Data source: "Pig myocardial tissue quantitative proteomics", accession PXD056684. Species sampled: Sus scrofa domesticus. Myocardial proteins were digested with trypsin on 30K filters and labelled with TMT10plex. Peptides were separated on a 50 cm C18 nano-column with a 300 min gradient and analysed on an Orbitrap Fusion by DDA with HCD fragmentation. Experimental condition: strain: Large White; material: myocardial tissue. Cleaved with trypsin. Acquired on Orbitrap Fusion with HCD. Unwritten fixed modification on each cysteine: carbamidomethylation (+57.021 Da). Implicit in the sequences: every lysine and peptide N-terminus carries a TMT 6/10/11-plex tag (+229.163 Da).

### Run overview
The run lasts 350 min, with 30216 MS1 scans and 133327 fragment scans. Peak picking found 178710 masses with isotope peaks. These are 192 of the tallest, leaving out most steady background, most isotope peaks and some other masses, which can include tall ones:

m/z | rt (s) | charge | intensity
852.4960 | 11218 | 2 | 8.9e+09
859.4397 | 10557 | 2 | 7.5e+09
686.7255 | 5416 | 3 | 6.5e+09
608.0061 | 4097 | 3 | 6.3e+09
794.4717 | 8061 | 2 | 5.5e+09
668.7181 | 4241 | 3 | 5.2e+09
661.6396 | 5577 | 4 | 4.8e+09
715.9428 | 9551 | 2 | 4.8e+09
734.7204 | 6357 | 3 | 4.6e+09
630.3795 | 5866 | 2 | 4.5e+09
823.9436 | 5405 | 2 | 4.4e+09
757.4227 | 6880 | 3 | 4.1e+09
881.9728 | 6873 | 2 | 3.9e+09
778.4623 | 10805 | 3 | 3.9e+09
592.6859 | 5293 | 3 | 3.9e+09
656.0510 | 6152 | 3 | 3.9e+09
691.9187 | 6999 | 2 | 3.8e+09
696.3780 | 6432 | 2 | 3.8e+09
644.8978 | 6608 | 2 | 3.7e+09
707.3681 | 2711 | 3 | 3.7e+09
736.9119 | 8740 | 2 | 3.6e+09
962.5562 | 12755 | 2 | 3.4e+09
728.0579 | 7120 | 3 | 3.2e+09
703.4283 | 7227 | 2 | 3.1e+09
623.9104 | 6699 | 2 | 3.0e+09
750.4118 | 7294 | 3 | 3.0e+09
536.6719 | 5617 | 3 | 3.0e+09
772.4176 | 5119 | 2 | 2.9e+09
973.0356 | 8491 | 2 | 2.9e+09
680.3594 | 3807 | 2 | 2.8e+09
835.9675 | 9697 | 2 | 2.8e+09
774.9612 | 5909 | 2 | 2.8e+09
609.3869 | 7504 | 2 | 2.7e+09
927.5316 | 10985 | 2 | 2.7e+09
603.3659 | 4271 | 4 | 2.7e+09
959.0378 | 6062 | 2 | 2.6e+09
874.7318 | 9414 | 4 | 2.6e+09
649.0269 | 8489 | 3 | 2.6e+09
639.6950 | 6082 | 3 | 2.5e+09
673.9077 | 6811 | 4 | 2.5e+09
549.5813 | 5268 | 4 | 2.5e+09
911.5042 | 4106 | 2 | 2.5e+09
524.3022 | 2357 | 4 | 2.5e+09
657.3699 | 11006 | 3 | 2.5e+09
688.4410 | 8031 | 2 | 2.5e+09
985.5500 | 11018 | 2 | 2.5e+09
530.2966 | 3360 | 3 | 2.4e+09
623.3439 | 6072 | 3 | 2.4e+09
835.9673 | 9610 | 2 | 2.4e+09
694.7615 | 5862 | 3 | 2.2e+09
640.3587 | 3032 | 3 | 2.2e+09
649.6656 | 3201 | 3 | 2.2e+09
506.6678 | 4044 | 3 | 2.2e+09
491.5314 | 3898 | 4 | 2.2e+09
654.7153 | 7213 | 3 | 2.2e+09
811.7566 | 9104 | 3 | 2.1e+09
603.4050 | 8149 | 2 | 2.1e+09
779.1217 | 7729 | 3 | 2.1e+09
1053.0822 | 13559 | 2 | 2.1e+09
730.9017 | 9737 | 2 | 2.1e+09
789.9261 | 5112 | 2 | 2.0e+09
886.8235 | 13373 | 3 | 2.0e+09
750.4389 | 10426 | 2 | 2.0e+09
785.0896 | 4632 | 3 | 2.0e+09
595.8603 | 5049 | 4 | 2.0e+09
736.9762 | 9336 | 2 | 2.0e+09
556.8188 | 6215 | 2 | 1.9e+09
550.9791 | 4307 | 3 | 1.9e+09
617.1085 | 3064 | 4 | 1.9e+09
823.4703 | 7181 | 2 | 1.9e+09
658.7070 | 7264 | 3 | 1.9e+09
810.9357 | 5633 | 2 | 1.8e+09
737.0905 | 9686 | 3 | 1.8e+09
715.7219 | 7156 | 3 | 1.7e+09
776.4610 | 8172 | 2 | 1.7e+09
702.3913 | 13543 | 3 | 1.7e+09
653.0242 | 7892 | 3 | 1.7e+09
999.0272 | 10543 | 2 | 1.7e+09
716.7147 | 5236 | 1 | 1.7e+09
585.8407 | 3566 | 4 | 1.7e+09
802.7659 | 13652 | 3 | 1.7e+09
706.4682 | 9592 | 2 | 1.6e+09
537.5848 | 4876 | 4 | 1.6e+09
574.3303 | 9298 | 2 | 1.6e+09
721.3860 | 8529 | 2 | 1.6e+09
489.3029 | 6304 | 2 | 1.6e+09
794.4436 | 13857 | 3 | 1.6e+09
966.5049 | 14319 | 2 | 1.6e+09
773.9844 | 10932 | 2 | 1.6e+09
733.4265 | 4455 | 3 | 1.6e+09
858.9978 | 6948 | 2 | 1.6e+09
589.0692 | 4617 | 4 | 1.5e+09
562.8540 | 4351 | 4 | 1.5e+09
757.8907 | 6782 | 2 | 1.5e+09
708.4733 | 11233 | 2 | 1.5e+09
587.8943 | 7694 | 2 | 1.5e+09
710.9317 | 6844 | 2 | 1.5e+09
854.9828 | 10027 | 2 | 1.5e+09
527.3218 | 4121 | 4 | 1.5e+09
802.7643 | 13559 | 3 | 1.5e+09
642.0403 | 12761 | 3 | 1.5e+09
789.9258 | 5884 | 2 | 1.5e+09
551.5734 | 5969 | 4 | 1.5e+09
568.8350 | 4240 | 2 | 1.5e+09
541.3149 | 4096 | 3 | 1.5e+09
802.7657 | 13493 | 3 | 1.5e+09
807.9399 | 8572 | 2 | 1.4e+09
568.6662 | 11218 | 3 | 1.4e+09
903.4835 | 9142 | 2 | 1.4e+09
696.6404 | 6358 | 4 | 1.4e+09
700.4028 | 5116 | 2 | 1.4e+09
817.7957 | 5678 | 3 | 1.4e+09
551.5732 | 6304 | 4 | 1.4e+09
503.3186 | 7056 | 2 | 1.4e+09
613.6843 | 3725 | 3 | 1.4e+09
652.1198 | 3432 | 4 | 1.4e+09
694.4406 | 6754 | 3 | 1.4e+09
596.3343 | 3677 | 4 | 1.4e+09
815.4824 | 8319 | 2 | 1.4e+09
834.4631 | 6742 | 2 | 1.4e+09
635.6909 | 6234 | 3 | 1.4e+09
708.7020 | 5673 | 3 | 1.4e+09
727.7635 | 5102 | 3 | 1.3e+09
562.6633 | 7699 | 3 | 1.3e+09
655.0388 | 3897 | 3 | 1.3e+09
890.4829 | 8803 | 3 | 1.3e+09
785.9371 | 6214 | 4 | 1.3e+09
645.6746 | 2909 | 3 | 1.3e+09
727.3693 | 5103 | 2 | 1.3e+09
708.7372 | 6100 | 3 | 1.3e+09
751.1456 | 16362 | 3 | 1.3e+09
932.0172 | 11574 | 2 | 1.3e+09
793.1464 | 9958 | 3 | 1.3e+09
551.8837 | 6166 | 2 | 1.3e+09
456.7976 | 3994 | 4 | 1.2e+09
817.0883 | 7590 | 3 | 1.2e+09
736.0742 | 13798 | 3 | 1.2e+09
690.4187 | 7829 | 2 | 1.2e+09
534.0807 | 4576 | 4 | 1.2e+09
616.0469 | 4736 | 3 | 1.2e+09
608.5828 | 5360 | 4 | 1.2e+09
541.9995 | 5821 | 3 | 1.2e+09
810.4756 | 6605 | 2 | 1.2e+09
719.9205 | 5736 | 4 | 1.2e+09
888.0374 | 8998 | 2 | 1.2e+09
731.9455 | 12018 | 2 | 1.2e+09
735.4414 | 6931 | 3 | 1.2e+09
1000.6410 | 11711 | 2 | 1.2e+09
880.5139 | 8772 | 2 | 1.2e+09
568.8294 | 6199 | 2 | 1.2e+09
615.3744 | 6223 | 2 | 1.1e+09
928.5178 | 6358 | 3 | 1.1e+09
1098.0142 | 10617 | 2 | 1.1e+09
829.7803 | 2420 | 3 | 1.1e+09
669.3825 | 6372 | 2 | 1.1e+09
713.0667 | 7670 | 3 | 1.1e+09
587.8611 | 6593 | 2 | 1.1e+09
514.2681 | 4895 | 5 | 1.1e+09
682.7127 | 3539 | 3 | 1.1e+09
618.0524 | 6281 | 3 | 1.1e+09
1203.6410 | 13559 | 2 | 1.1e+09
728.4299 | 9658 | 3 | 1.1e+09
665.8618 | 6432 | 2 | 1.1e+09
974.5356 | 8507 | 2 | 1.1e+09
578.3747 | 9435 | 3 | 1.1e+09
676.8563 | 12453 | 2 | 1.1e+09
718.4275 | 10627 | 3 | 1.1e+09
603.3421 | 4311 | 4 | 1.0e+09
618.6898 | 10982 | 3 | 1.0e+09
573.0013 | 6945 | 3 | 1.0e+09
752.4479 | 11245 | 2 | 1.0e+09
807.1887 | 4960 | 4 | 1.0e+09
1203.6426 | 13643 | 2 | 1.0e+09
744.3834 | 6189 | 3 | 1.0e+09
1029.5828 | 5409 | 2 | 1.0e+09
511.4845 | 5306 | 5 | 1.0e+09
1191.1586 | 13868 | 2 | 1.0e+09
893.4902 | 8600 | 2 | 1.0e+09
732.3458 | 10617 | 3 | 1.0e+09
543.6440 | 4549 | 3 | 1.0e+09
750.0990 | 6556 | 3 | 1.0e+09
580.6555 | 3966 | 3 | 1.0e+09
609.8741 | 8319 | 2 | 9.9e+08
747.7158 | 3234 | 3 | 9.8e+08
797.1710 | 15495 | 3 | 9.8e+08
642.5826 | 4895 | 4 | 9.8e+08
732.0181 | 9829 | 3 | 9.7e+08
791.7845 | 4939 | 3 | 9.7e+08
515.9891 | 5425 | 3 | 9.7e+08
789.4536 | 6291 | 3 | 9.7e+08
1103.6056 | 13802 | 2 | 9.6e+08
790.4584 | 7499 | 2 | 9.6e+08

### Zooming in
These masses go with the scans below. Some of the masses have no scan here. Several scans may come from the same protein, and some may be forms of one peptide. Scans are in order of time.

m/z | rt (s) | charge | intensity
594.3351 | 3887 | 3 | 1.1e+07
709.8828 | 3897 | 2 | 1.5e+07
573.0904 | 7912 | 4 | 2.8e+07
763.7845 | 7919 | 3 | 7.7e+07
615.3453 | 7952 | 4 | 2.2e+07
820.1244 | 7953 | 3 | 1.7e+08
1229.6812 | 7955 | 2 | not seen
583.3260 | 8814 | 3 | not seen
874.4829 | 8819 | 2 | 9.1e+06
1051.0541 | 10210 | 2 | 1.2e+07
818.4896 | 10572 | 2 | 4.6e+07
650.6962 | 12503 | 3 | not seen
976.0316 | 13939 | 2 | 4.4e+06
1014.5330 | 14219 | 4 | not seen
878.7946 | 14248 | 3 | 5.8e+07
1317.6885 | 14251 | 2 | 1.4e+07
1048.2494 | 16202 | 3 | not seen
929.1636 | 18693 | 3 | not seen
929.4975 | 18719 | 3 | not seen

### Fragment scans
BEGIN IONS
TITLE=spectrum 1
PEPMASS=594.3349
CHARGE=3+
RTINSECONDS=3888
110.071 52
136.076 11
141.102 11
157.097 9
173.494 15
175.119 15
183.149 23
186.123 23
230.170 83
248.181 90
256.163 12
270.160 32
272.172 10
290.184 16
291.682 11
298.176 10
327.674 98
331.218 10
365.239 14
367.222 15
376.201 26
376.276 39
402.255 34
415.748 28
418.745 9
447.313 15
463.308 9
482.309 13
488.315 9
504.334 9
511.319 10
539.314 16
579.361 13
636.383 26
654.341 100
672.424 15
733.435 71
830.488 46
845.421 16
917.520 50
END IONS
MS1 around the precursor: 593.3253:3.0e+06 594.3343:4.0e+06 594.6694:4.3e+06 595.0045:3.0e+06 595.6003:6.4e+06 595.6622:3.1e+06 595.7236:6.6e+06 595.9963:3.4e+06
Shortlist:
1. TAHDPISPPGPPIPR (almost certain)
Peak labels: 110.071 imm H | 175.119 y1 | 230.170 cleaved tag | 270.160 b3^2 | 272.172 y2 | 290.184 y5^2 | 298.176 PIS internal | 327.674 b4^2 | 331.218 b1 | 367.222 y7^2 | 376.201 b5^2 | 402.255 b2 | 415.748 y8^2 | 482.309 y4 | 511.319 a3 | 539.314 b3 | 579.361 y5 | 636.383 y6 | 654.341 b4 | 733.435 y7 | 830.488 y8 | 917.520 y9

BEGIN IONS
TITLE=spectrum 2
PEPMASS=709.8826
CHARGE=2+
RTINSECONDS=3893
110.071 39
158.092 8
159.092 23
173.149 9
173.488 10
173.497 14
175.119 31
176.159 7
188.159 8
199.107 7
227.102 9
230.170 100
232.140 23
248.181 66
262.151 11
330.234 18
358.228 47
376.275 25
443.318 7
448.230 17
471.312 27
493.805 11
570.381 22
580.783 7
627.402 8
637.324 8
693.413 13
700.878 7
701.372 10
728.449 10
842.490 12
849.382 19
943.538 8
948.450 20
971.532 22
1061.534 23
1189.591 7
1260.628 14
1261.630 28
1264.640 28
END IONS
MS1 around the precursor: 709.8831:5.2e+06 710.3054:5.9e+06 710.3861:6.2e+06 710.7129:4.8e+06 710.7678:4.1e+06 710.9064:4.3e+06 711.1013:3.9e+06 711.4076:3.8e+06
Shortlist:
1. QLVGTNEWSR (almost certain)
Peak labels: 158.092 y1-NH3 | 159.092 imm W | 175.119 y1 | 230.170 cleaved tag | 262.151 y2 | 330.234 a1 | 358.228 b1 | 443.318 a2 | 448.230 y3 | 471.312 b2 | 570.381 b3 | 627.402 b4 | 700.878 precursor-H2O^2 | 701.372 precursor-NH3^2 | 728.449 b5 | 842.490 b6 | 849.382 y7 | 943.538 a7 | 948.450 y8 | 971.532 b7 | 1061.534 y9

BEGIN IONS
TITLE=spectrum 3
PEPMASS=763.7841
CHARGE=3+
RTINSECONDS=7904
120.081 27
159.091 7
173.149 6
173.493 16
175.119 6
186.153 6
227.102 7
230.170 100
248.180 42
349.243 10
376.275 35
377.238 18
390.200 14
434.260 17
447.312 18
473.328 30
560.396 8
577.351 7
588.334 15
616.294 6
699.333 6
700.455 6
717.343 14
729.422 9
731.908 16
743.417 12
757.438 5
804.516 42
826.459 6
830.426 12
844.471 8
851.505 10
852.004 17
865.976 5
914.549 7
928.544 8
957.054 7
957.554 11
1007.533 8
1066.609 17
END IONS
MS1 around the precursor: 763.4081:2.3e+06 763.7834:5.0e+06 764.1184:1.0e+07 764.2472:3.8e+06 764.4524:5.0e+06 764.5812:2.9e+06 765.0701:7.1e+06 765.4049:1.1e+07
Shortlist:
1. FGPGPPCVSKPFIAK (almost certain)
Peak labels: 120.081 imm F | 230.170 cleaved tag | 349.243 a1 | 376.275 y1 | 377.238 b1 | 434.260 b2 | 447.312 y2 | 560.396 y3 | 588.334 b4 | 743.417 b10^2 | 804.516 y5 | 851.505 y11^2 | 852.004 y11^2 iso1 | 928.544 y13^2 | 957.054 y14^2 | 957.554 y14^2 iso1

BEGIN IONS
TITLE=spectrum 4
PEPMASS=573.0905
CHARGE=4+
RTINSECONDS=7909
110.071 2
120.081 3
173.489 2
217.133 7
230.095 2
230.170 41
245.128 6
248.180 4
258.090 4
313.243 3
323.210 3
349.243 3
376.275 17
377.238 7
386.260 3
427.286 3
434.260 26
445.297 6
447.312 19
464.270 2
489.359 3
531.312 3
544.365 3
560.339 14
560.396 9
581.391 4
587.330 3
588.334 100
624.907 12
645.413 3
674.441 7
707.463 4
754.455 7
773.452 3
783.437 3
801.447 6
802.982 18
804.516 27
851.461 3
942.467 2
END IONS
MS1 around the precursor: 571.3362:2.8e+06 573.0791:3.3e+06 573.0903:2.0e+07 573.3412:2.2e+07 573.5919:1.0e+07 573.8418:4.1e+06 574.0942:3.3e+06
Same neutral mass as scan 3, at another charge and at about the same time. Shared peaks include that scan's b1, b2, b4, y1, y2, y3 and y5.
Shortlist:
1. FGPGPPCVSKPFIAK (almost certain)
Peak labels: 120.081 imm F | 217.133 PF-CO internal | 230.095 PC-CO internal | 230.170 cleaved tag | 245.128 PF internal | 258.090 PC internal | 349.243 a1 | 376.275 y1 | 377.238 b1 | 427.286 SK-H2O internal | 434.260 b2 | 445.297 SK internal | 447.312 y2 | 531.312 b3 | 544.365 VSK internal | 560.339 a4 | 560.396 y3 | 581.391 y6^2 | 588.334 b4 | 624.907 y7^2 | 674.441 y8^2 | 707.463 y4 | 754.455 y9^2 | 783.437 b11-NH3^2 | 801.447 PCVSK internal | 802.982 y10^2 | 804.516 y5 | 942.467 b7

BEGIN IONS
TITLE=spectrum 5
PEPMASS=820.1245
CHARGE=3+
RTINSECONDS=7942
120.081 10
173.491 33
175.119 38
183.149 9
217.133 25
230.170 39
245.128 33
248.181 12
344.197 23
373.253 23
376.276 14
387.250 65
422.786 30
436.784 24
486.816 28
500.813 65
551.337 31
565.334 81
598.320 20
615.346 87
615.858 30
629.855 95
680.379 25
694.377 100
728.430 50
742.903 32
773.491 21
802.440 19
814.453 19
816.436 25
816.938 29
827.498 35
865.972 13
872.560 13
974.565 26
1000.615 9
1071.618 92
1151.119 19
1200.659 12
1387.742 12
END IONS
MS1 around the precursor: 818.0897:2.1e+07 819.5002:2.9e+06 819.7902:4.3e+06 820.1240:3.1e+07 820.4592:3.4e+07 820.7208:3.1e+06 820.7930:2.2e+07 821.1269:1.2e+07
Shortlist:
1. KGEVQEEEPFVLPLTER (almost certain)
Peak labels: 120.081 imm F | 175.119 y1 | 217.133 PF-CO internal | 230.170 cleaved tag | 245.128 PF internal | 344.197 PFV internal | 387.250 b3^2 | 436.784 b4^2 | 500.813 b5^2 | 565.334 b6^2 | 598.320 y5-NH3 | 615.346 y5 | 629.855 b7^2 | 694.377 b8^2 | 728.430 y6 | 742.903 b9^2 | 773.491 b3 | 814.453 precursor-NH3^3 | 816.436 b10^2 | 816.938 b10^2 iso1 | 827.498 y7 | 865.972 b11^2 | 872.560 b4 | 974.565 y8 | 1000.615 b5 | 1071.618 y9 | 1200.659 y10 | 1387.742 b8

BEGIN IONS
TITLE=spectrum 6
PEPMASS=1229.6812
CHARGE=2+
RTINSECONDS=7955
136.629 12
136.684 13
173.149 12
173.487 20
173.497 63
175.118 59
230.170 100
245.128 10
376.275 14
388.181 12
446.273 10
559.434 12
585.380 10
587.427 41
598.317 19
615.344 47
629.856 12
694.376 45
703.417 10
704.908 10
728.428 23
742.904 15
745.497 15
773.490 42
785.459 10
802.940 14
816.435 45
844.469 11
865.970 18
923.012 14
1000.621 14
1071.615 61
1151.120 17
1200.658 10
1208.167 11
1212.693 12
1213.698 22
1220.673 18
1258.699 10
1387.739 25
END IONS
Same neutral mass as scan 5, in a different charge state and at about the same time. Recurring here: that scan's b9^2, b10^2, b11^2, y1, y5, y6, y9 and y10.
Shortlist:
1. KGEVQEEEPFVLPLTER (almost certain)
Peak labels: 175.118 y1 | 230.170 cleaved tag | 245.128 PF internal | 388.181 y3-NH3 | 559.434 a1 | 587.427 b1 | 598.317 y5-NH3 | 615.344 y5 | 694.376 b8^2 | 728.428 y6 | 742.904 b9^2 | 745.497 a3 | 773.490 b3 | 816.435 b10^2 | 865.970 b11^2 | 1000.621 b5 | 1071.615 y9 | 1200.658 y10 | 1220.673 precursor-H2O^2 | 1258.699 b7 | 1387.739 b8

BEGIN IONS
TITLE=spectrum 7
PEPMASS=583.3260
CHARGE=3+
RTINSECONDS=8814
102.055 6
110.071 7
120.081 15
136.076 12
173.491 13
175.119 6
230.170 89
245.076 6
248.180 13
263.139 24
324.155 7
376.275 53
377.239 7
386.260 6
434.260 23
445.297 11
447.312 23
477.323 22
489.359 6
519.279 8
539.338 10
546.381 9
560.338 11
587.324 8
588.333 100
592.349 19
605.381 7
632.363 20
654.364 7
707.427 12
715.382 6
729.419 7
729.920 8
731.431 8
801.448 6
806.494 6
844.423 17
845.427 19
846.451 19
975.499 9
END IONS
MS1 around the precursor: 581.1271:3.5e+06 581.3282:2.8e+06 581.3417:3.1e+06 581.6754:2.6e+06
Relative to scan 3, this peptide measures about 541.37 Da lighter. Shared peaks include scan 3's b1, b2 and b4. Moved by the same mass: that scan's y5 to 263.139 (y2 here).
Shortlist:
1. FGPGPPCVSKPF (almost certain)
Peak labels: 120.081 imm F | 230.170 cleaved tag | 263.139 y2 | 377.239 b1 | 434.260 b2 | 560.338 a4 | 588.333 b4 | 707.427 y4 | 801.448 PCVSK internal | 806.494 y5

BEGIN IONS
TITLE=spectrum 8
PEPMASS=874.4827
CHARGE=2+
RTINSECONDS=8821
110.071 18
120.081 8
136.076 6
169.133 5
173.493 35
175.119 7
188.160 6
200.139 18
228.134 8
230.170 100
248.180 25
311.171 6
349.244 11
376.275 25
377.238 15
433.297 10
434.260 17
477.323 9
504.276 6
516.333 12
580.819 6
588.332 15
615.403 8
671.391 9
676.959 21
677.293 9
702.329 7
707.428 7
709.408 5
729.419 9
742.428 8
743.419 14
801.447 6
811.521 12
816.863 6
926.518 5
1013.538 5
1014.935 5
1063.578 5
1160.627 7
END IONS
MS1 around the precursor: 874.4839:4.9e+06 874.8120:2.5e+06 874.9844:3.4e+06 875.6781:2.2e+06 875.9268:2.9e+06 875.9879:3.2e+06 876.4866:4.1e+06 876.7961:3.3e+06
Same neutral mass as scan 7, in a different charge state and at about the same time. The peaks in common include scan 7's b1, b2, b4 and y4.
Shortlist:
1. FGPGPPCVSKPF (almost certain)
Peak labels: 120.081 imm F | 230.170 cleaved tag | 349.244 a1 | 377.238 b1 | 434.260 b2 | 580.819 y8^2 | 588.332 b4 | 707.428 y4 | 743.419 b10^2 | 801.447 PCVSK internal | 1063.578 y7 | 1160.627 y8

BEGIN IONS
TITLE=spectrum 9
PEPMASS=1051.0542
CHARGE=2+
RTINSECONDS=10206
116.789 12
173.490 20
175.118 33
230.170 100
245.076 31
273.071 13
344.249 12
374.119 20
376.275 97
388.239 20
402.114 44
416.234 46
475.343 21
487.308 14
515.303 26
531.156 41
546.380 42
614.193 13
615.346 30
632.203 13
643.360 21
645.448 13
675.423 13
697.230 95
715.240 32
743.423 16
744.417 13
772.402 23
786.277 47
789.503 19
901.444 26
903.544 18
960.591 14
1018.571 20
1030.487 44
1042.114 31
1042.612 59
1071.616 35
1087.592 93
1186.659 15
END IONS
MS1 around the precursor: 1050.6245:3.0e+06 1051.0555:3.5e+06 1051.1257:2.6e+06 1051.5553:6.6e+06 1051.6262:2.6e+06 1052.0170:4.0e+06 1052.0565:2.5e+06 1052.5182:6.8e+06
Relative to scan 6, this peptide measures about 357.25 Da lighter. Shared peaks include scan 6's y1, y5 and y9. Shifted by that mass: scan 6's b3 to 416.234 (b2 here), b5 to 643.360 (b4 here), b7 to 901.444 (b6 here), b8 to 1030.487 (b7 here).
Shortlist:
1. GEVQEEEPFVLPLTER (almost certain)
Peak labels: 175.118 y1 | 230.170 cleaved tag | 388.239 a2 | 416.234 b2 | 487.308 a3 | 515.303 b3 | 615.346 y5 | 643.360 b4 | 772.402 b5 | 901.444 b6 | 1030.487 b7 | 1071.616 y9
Further peaks fit a co-eluting peptide: REVENVAITALEGLK/2 at m/z 1050.62, with 376.275 y1 | 546.380 y3 | 675.423 y4 | 743.423 b4 | 960.591 y7

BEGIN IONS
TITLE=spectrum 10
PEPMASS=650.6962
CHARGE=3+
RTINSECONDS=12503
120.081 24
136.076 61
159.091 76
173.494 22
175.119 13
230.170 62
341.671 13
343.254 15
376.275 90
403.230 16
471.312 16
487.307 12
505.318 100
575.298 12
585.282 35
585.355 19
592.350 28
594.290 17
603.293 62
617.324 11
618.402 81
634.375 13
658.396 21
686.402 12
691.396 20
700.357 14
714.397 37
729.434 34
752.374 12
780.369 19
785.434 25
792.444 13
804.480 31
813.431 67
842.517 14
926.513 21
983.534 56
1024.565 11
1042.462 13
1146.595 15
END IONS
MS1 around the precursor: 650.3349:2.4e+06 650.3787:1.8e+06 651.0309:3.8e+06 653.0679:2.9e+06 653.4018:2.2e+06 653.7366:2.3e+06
Shortlist:
1. DNGSPILGYWLEK (almost certain)
Peak labels: 136.076 imm Y | 159.091 imm W | 230.170 cleaved tag | 376.275 y1 | 487.307 y2-H2O | 505.318 y2 | 575.298 a4 | 585.282 b4-H2O | 603.293 b4 | 618.402 y3 | 785.434 a6 | 804.480 y4 | 813.431 b6 | 926.513 b7 | 983.534 b8 | 1024.565 y6 | 1146.595 b9

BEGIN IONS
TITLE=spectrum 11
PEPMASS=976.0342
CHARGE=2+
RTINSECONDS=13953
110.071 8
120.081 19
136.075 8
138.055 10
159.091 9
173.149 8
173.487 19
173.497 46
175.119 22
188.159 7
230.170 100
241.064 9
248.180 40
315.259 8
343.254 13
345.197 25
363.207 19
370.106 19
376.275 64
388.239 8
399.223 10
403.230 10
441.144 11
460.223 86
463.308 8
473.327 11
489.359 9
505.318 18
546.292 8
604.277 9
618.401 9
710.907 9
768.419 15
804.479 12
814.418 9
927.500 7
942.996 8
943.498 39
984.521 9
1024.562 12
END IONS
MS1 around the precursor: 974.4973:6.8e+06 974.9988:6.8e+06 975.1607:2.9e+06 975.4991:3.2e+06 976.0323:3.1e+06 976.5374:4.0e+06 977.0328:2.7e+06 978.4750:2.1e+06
Against scan 10, this peptide measures about 0.99 Da heavier. Recurring here: scan 10's y1, y2, y3, y4 and y6. Shifted by that mass: scan 10's b4 to 604.277, b6 to 814.418, b7 to 927.500, b8 to 984.521.
Shortlist:
1. DN(+0.98)GSPILGYWLEK (almost certain)
Peak labels: 136.075 imm Y | 159.091 imm W | 230.170 cleaved tag | 345.197 b1 | 376.275 y1 | 460.223 b2 | 505.318 y2 | 604.277 b4 | 618.401 y3 | 804.479 y4 | 814.418 b6 | 927.500 b7 | 984.521 b8 | 1024.562 y6

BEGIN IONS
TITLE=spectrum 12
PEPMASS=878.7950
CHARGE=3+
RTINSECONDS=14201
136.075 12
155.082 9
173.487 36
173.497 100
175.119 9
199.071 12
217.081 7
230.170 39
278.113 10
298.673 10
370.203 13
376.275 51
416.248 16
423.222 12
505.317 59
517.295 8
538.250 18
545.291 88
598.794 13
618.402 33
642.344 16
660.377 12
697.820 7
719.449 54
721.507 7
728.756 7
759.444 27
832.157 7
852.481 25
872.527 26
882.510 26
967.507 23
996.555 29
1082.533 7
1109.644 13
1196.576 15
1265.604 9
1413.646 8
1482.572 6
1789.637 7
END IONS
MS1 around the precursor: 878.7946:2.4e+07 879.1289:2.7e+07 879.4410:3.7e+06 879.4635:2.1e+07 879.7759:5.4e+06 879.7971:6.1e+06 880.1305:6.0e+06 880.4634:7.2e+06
Shortlist:
1. WEPPLDDGGSEIINYTLEK (almost certain)
Peak labels: 136.075 imm Y | 199.071 SE-H2O internal | 217.081 SE internal | 230.170 cleaved tag | 278.113 NY internal | 376.275 y1 | 416.248 b1 | 423.222 PPLD internal | 505.317 y2 | 517.295 a2 | 538.250 PPLDD internal | 545.291 b2 | 618.402 y3 | 642.344 b3 | 719.449 y4 | 852.481 b5 | 882.510 y5 | 967.507 b6 | 996.555 y6 | 1082.533 b7 | 1109.644 y7 | 1196.576 b9 | 1265.604 b10-H2O

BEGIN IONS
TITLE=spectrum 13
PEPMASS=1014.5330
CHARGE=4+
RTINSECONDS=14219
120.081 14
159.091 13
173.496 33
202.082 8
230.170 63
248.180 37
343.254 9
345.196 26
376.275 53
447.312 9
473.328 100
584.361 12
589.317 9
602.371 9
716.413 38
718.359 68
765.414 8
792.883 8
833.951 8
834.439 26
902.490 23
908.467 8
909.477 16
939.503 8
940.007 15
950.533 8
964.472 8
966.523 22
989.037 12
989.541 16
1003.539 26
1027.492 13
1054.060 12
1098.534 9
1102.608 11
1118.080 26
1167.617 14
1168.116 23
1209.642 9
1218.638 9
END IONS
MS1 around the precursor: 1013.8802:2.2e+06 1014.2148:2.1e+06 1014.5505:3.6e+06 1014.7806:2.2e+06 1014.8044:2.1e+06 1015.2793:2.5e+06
Shortlist:
1. DPFEPPDAPDKPIVEEVTSNSMVVTWNEPK (almost certain)
Peak labels: 120.081 imm F | 159.091 imm W | 202.082 SN internal | 230.170 cleaved tag | 345.196 b1 | 376.275 y1 | 473.328 y2 | 584.361 y3-H2O | 589.317 b3 | 602.371 y3 | 716.413 y4 | 718.359 b4 | 834.439 b11^2 | 902.490 y5 | 939.503 b13^2 | 940.007 b13^2 iso1 | 989.037 b14^2 | 989.541 b14^2 iso1 | 1003.539 y6 | 1027.492 b7 | 1098.534 b8 | 1102.608 y7 | 1118.080 b16^2 | 1167.617 b17^2 | 1168.116 b17^2 iso1

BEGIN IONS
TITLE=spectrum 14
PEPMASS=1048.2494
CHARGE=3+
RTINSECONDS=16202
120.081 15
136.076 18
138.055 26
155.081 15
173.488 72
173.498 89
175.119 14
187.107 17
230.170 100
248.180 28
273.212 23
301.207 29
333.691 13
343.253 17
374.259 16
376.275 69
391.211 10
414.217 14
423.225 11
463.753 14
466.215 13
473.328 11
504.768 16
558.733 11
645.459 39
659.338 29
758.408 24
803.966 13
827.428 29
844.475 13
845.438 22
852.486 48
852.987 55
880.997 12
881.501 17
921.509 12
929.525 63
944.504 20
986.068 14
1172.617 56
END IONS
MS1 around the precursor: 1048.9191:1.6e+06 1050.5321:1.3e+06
Shortlist:
1. APCTVSVLDIPGPPINFVFEDIRK (almost certain)
Peak labels: 120.081 imm F | 155.081 PG internal | 187.107 VS internal | 230.170 cleaved tag | 273.212 a1 | 301.207 b1 | 376.275 y1 | 645.459 y3 | 659.338 b4 | 758.408 b5 | 803.966 y11^2 | 827.428 b6-H2O | 845.438 b6 | 852.486 y12^2 | 852.987 y12^2 iso1 | 880.997 y13^2 | 881.501 y13^2 iso1 | 929.525 y14^2 | 944.504 b7 | 986.068 y15^2 | 1172.617 b9

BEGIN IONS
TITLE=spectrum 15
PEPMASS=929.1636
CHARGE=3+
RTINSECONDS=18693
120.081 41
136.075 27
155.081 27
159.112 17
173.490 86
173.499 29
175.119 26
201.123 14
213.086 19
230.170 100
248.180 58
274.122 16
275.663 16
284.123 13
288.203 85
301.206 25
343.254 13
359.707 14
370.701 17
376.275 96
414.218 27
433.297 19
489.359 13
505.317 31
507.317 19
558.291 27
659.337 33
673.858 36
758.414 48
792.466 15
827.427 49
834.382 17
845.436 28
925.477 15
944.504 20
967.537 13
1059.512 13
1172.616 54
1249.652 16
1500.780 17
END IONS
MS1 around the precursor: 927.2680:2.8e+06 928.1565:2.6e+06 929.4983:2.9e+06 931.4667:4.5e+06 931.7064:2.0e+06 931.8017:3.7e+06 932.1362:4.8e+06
Relative to scan 14, the neutral mass is about 357.26 Da lighter. Recurring here: scan 14's b1, b4, b6, b7 and b9. Shifted by that mass, divided by the ion's charge: that scan's y3 to 288.203 (y2 here), y12^2 to 673.858 (y11^2 here).
Shortlist:
1. APCTVSVLDIPGPPINFVFEDIR (almost certain)
Peak labels: 120.081 imm F | 155.081 PG internal | 175.119 y1 | 201.123 TV internal | 230.170 cleaved tag | 288.203 y2 | 301.206 b1 | 558.291 b3 | 659.337 b4 | 673.858 y11^2 | 827.427 b6-H2O | 845.436 b6 | 925.477 y7 | 944.504 b7 | 1172.616 b9 | 1249.652 y10 | 1500.780 y13

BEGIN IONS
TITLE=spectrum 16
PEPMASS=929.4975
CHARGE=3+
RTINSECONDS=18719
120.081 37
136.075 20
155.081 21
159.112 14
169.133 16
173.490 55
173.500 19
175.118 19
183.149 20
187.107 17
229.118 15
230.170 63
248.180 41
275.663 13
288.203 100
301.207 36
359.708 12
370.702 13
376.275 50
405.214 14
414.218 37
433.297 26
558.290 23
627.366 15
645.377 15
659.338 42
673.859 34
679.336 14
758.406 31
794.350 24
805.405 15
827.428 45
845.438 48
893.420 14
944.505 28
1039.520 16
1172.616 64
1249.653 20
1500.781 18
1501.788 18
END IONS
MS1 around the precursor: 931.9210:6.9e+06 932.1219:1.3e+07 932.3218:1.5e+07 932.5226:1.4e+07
Shortlist:
1. APCTVSVLDIPGPPINFVFEDIR with an M+1 precursor (almost certain)
Peak labels: 120.081 imm F | 155.081 PG internal | 159.112 VS-CO internal | 175.118 y1 | 187.107 VS internal | 229.118 LD internal | 230.170 cleaved tag | 288.203 y2 | 301.207 b1 | 558.290 b3 | 659.338 b4 | 673.859 y11^2 | 679.336 y5 | 758.406 b5 | 827.428 b6-H2O | 845.438 b6 | 944.505 b7 | 1039.520 y8 | 1172.616 b9 | 1249.653 y10 | 1500.781 y13 | 1501.788 y13 iso1

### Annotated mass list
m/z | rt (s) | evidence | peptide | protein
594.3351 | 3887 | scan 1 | TAHDPISPPGPPIPR | Titin (A0A8D1CN76)
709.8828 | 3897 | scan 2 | QLVGTNEWSR | Titin (A0A8D1CN76)
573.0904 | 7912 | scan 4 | FGPGPPCVSKPFIAK | Titin (A0A8D1CN76)
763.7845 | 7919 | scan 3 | FGPGPPCVSKPFIAK | Titin (A0A8D1CN76)
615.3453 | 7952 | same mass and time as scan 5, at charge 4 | KGEVQEEEPFVLPLTER | Titin (A0A8D1CN76)
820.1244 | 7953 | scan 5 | KGEVQEEEPFVLPLTER | Titin (A0A8D1CN76)
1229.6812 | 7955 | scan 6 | KGEVQEEEPFVLPLTER | Titin (A0A8D1CN76)
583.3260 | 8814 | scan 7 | FGPGPPCVSKPF | Titin (A0A8D1CN76)
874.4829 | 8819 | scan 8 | FGPGPPCVSKPF | Titin (A0A8D1CN76)
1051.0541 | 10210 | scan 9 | GEVQEEEPFVLPLTER | Titin (A0A8D1CN76)
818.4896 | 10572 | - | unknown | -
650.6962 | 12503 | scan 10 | DNGSPILGYWLEK | Titin (A0A8D1CN76)
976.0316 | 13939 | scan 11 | DN(+0.98)GSPILGYWLEK | Titin (A0A8D1CN76)
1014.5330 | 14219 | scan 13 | DPFEPPDAPDKPIVEEVTSNSMVVTWNEPK | Titin (A0A8D1CN76)
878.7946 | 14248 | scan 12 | WEPPLDDGGSEIINYTLEK | Titin (A0A8D1CN76)
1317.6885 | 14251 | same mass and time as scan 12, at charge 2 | WEPPLDDGGSEIINYTLEK | Titin (A0A8D1CN76)
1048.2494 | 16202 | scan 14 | APCTVSVLDIPGPPINFVFEDIRK | Titin (A0A8D1CN76)
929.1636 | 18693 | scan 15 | APCTVSVLDIPGPPINFVFEDIR | Titin (A0A8D1CN76)
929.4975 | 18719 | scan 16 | APCTVSVLDIPGPPINFVFEDIR with an M+1 precursor | Titin (A0A8D1CN76)

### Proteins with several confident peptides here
- Scans 1, 2, 3, 4, 5, 6, 7, 8, 9, 10, 11, 12, 13, 14, 15 and 16: 11 peptides of Titin (A0A8D1CN76). These scans cover residues 8334-8350, 8389-8412, 8419-8437, 8480-8537, 8592-8606 and 8638-8647 of its 27023 residues.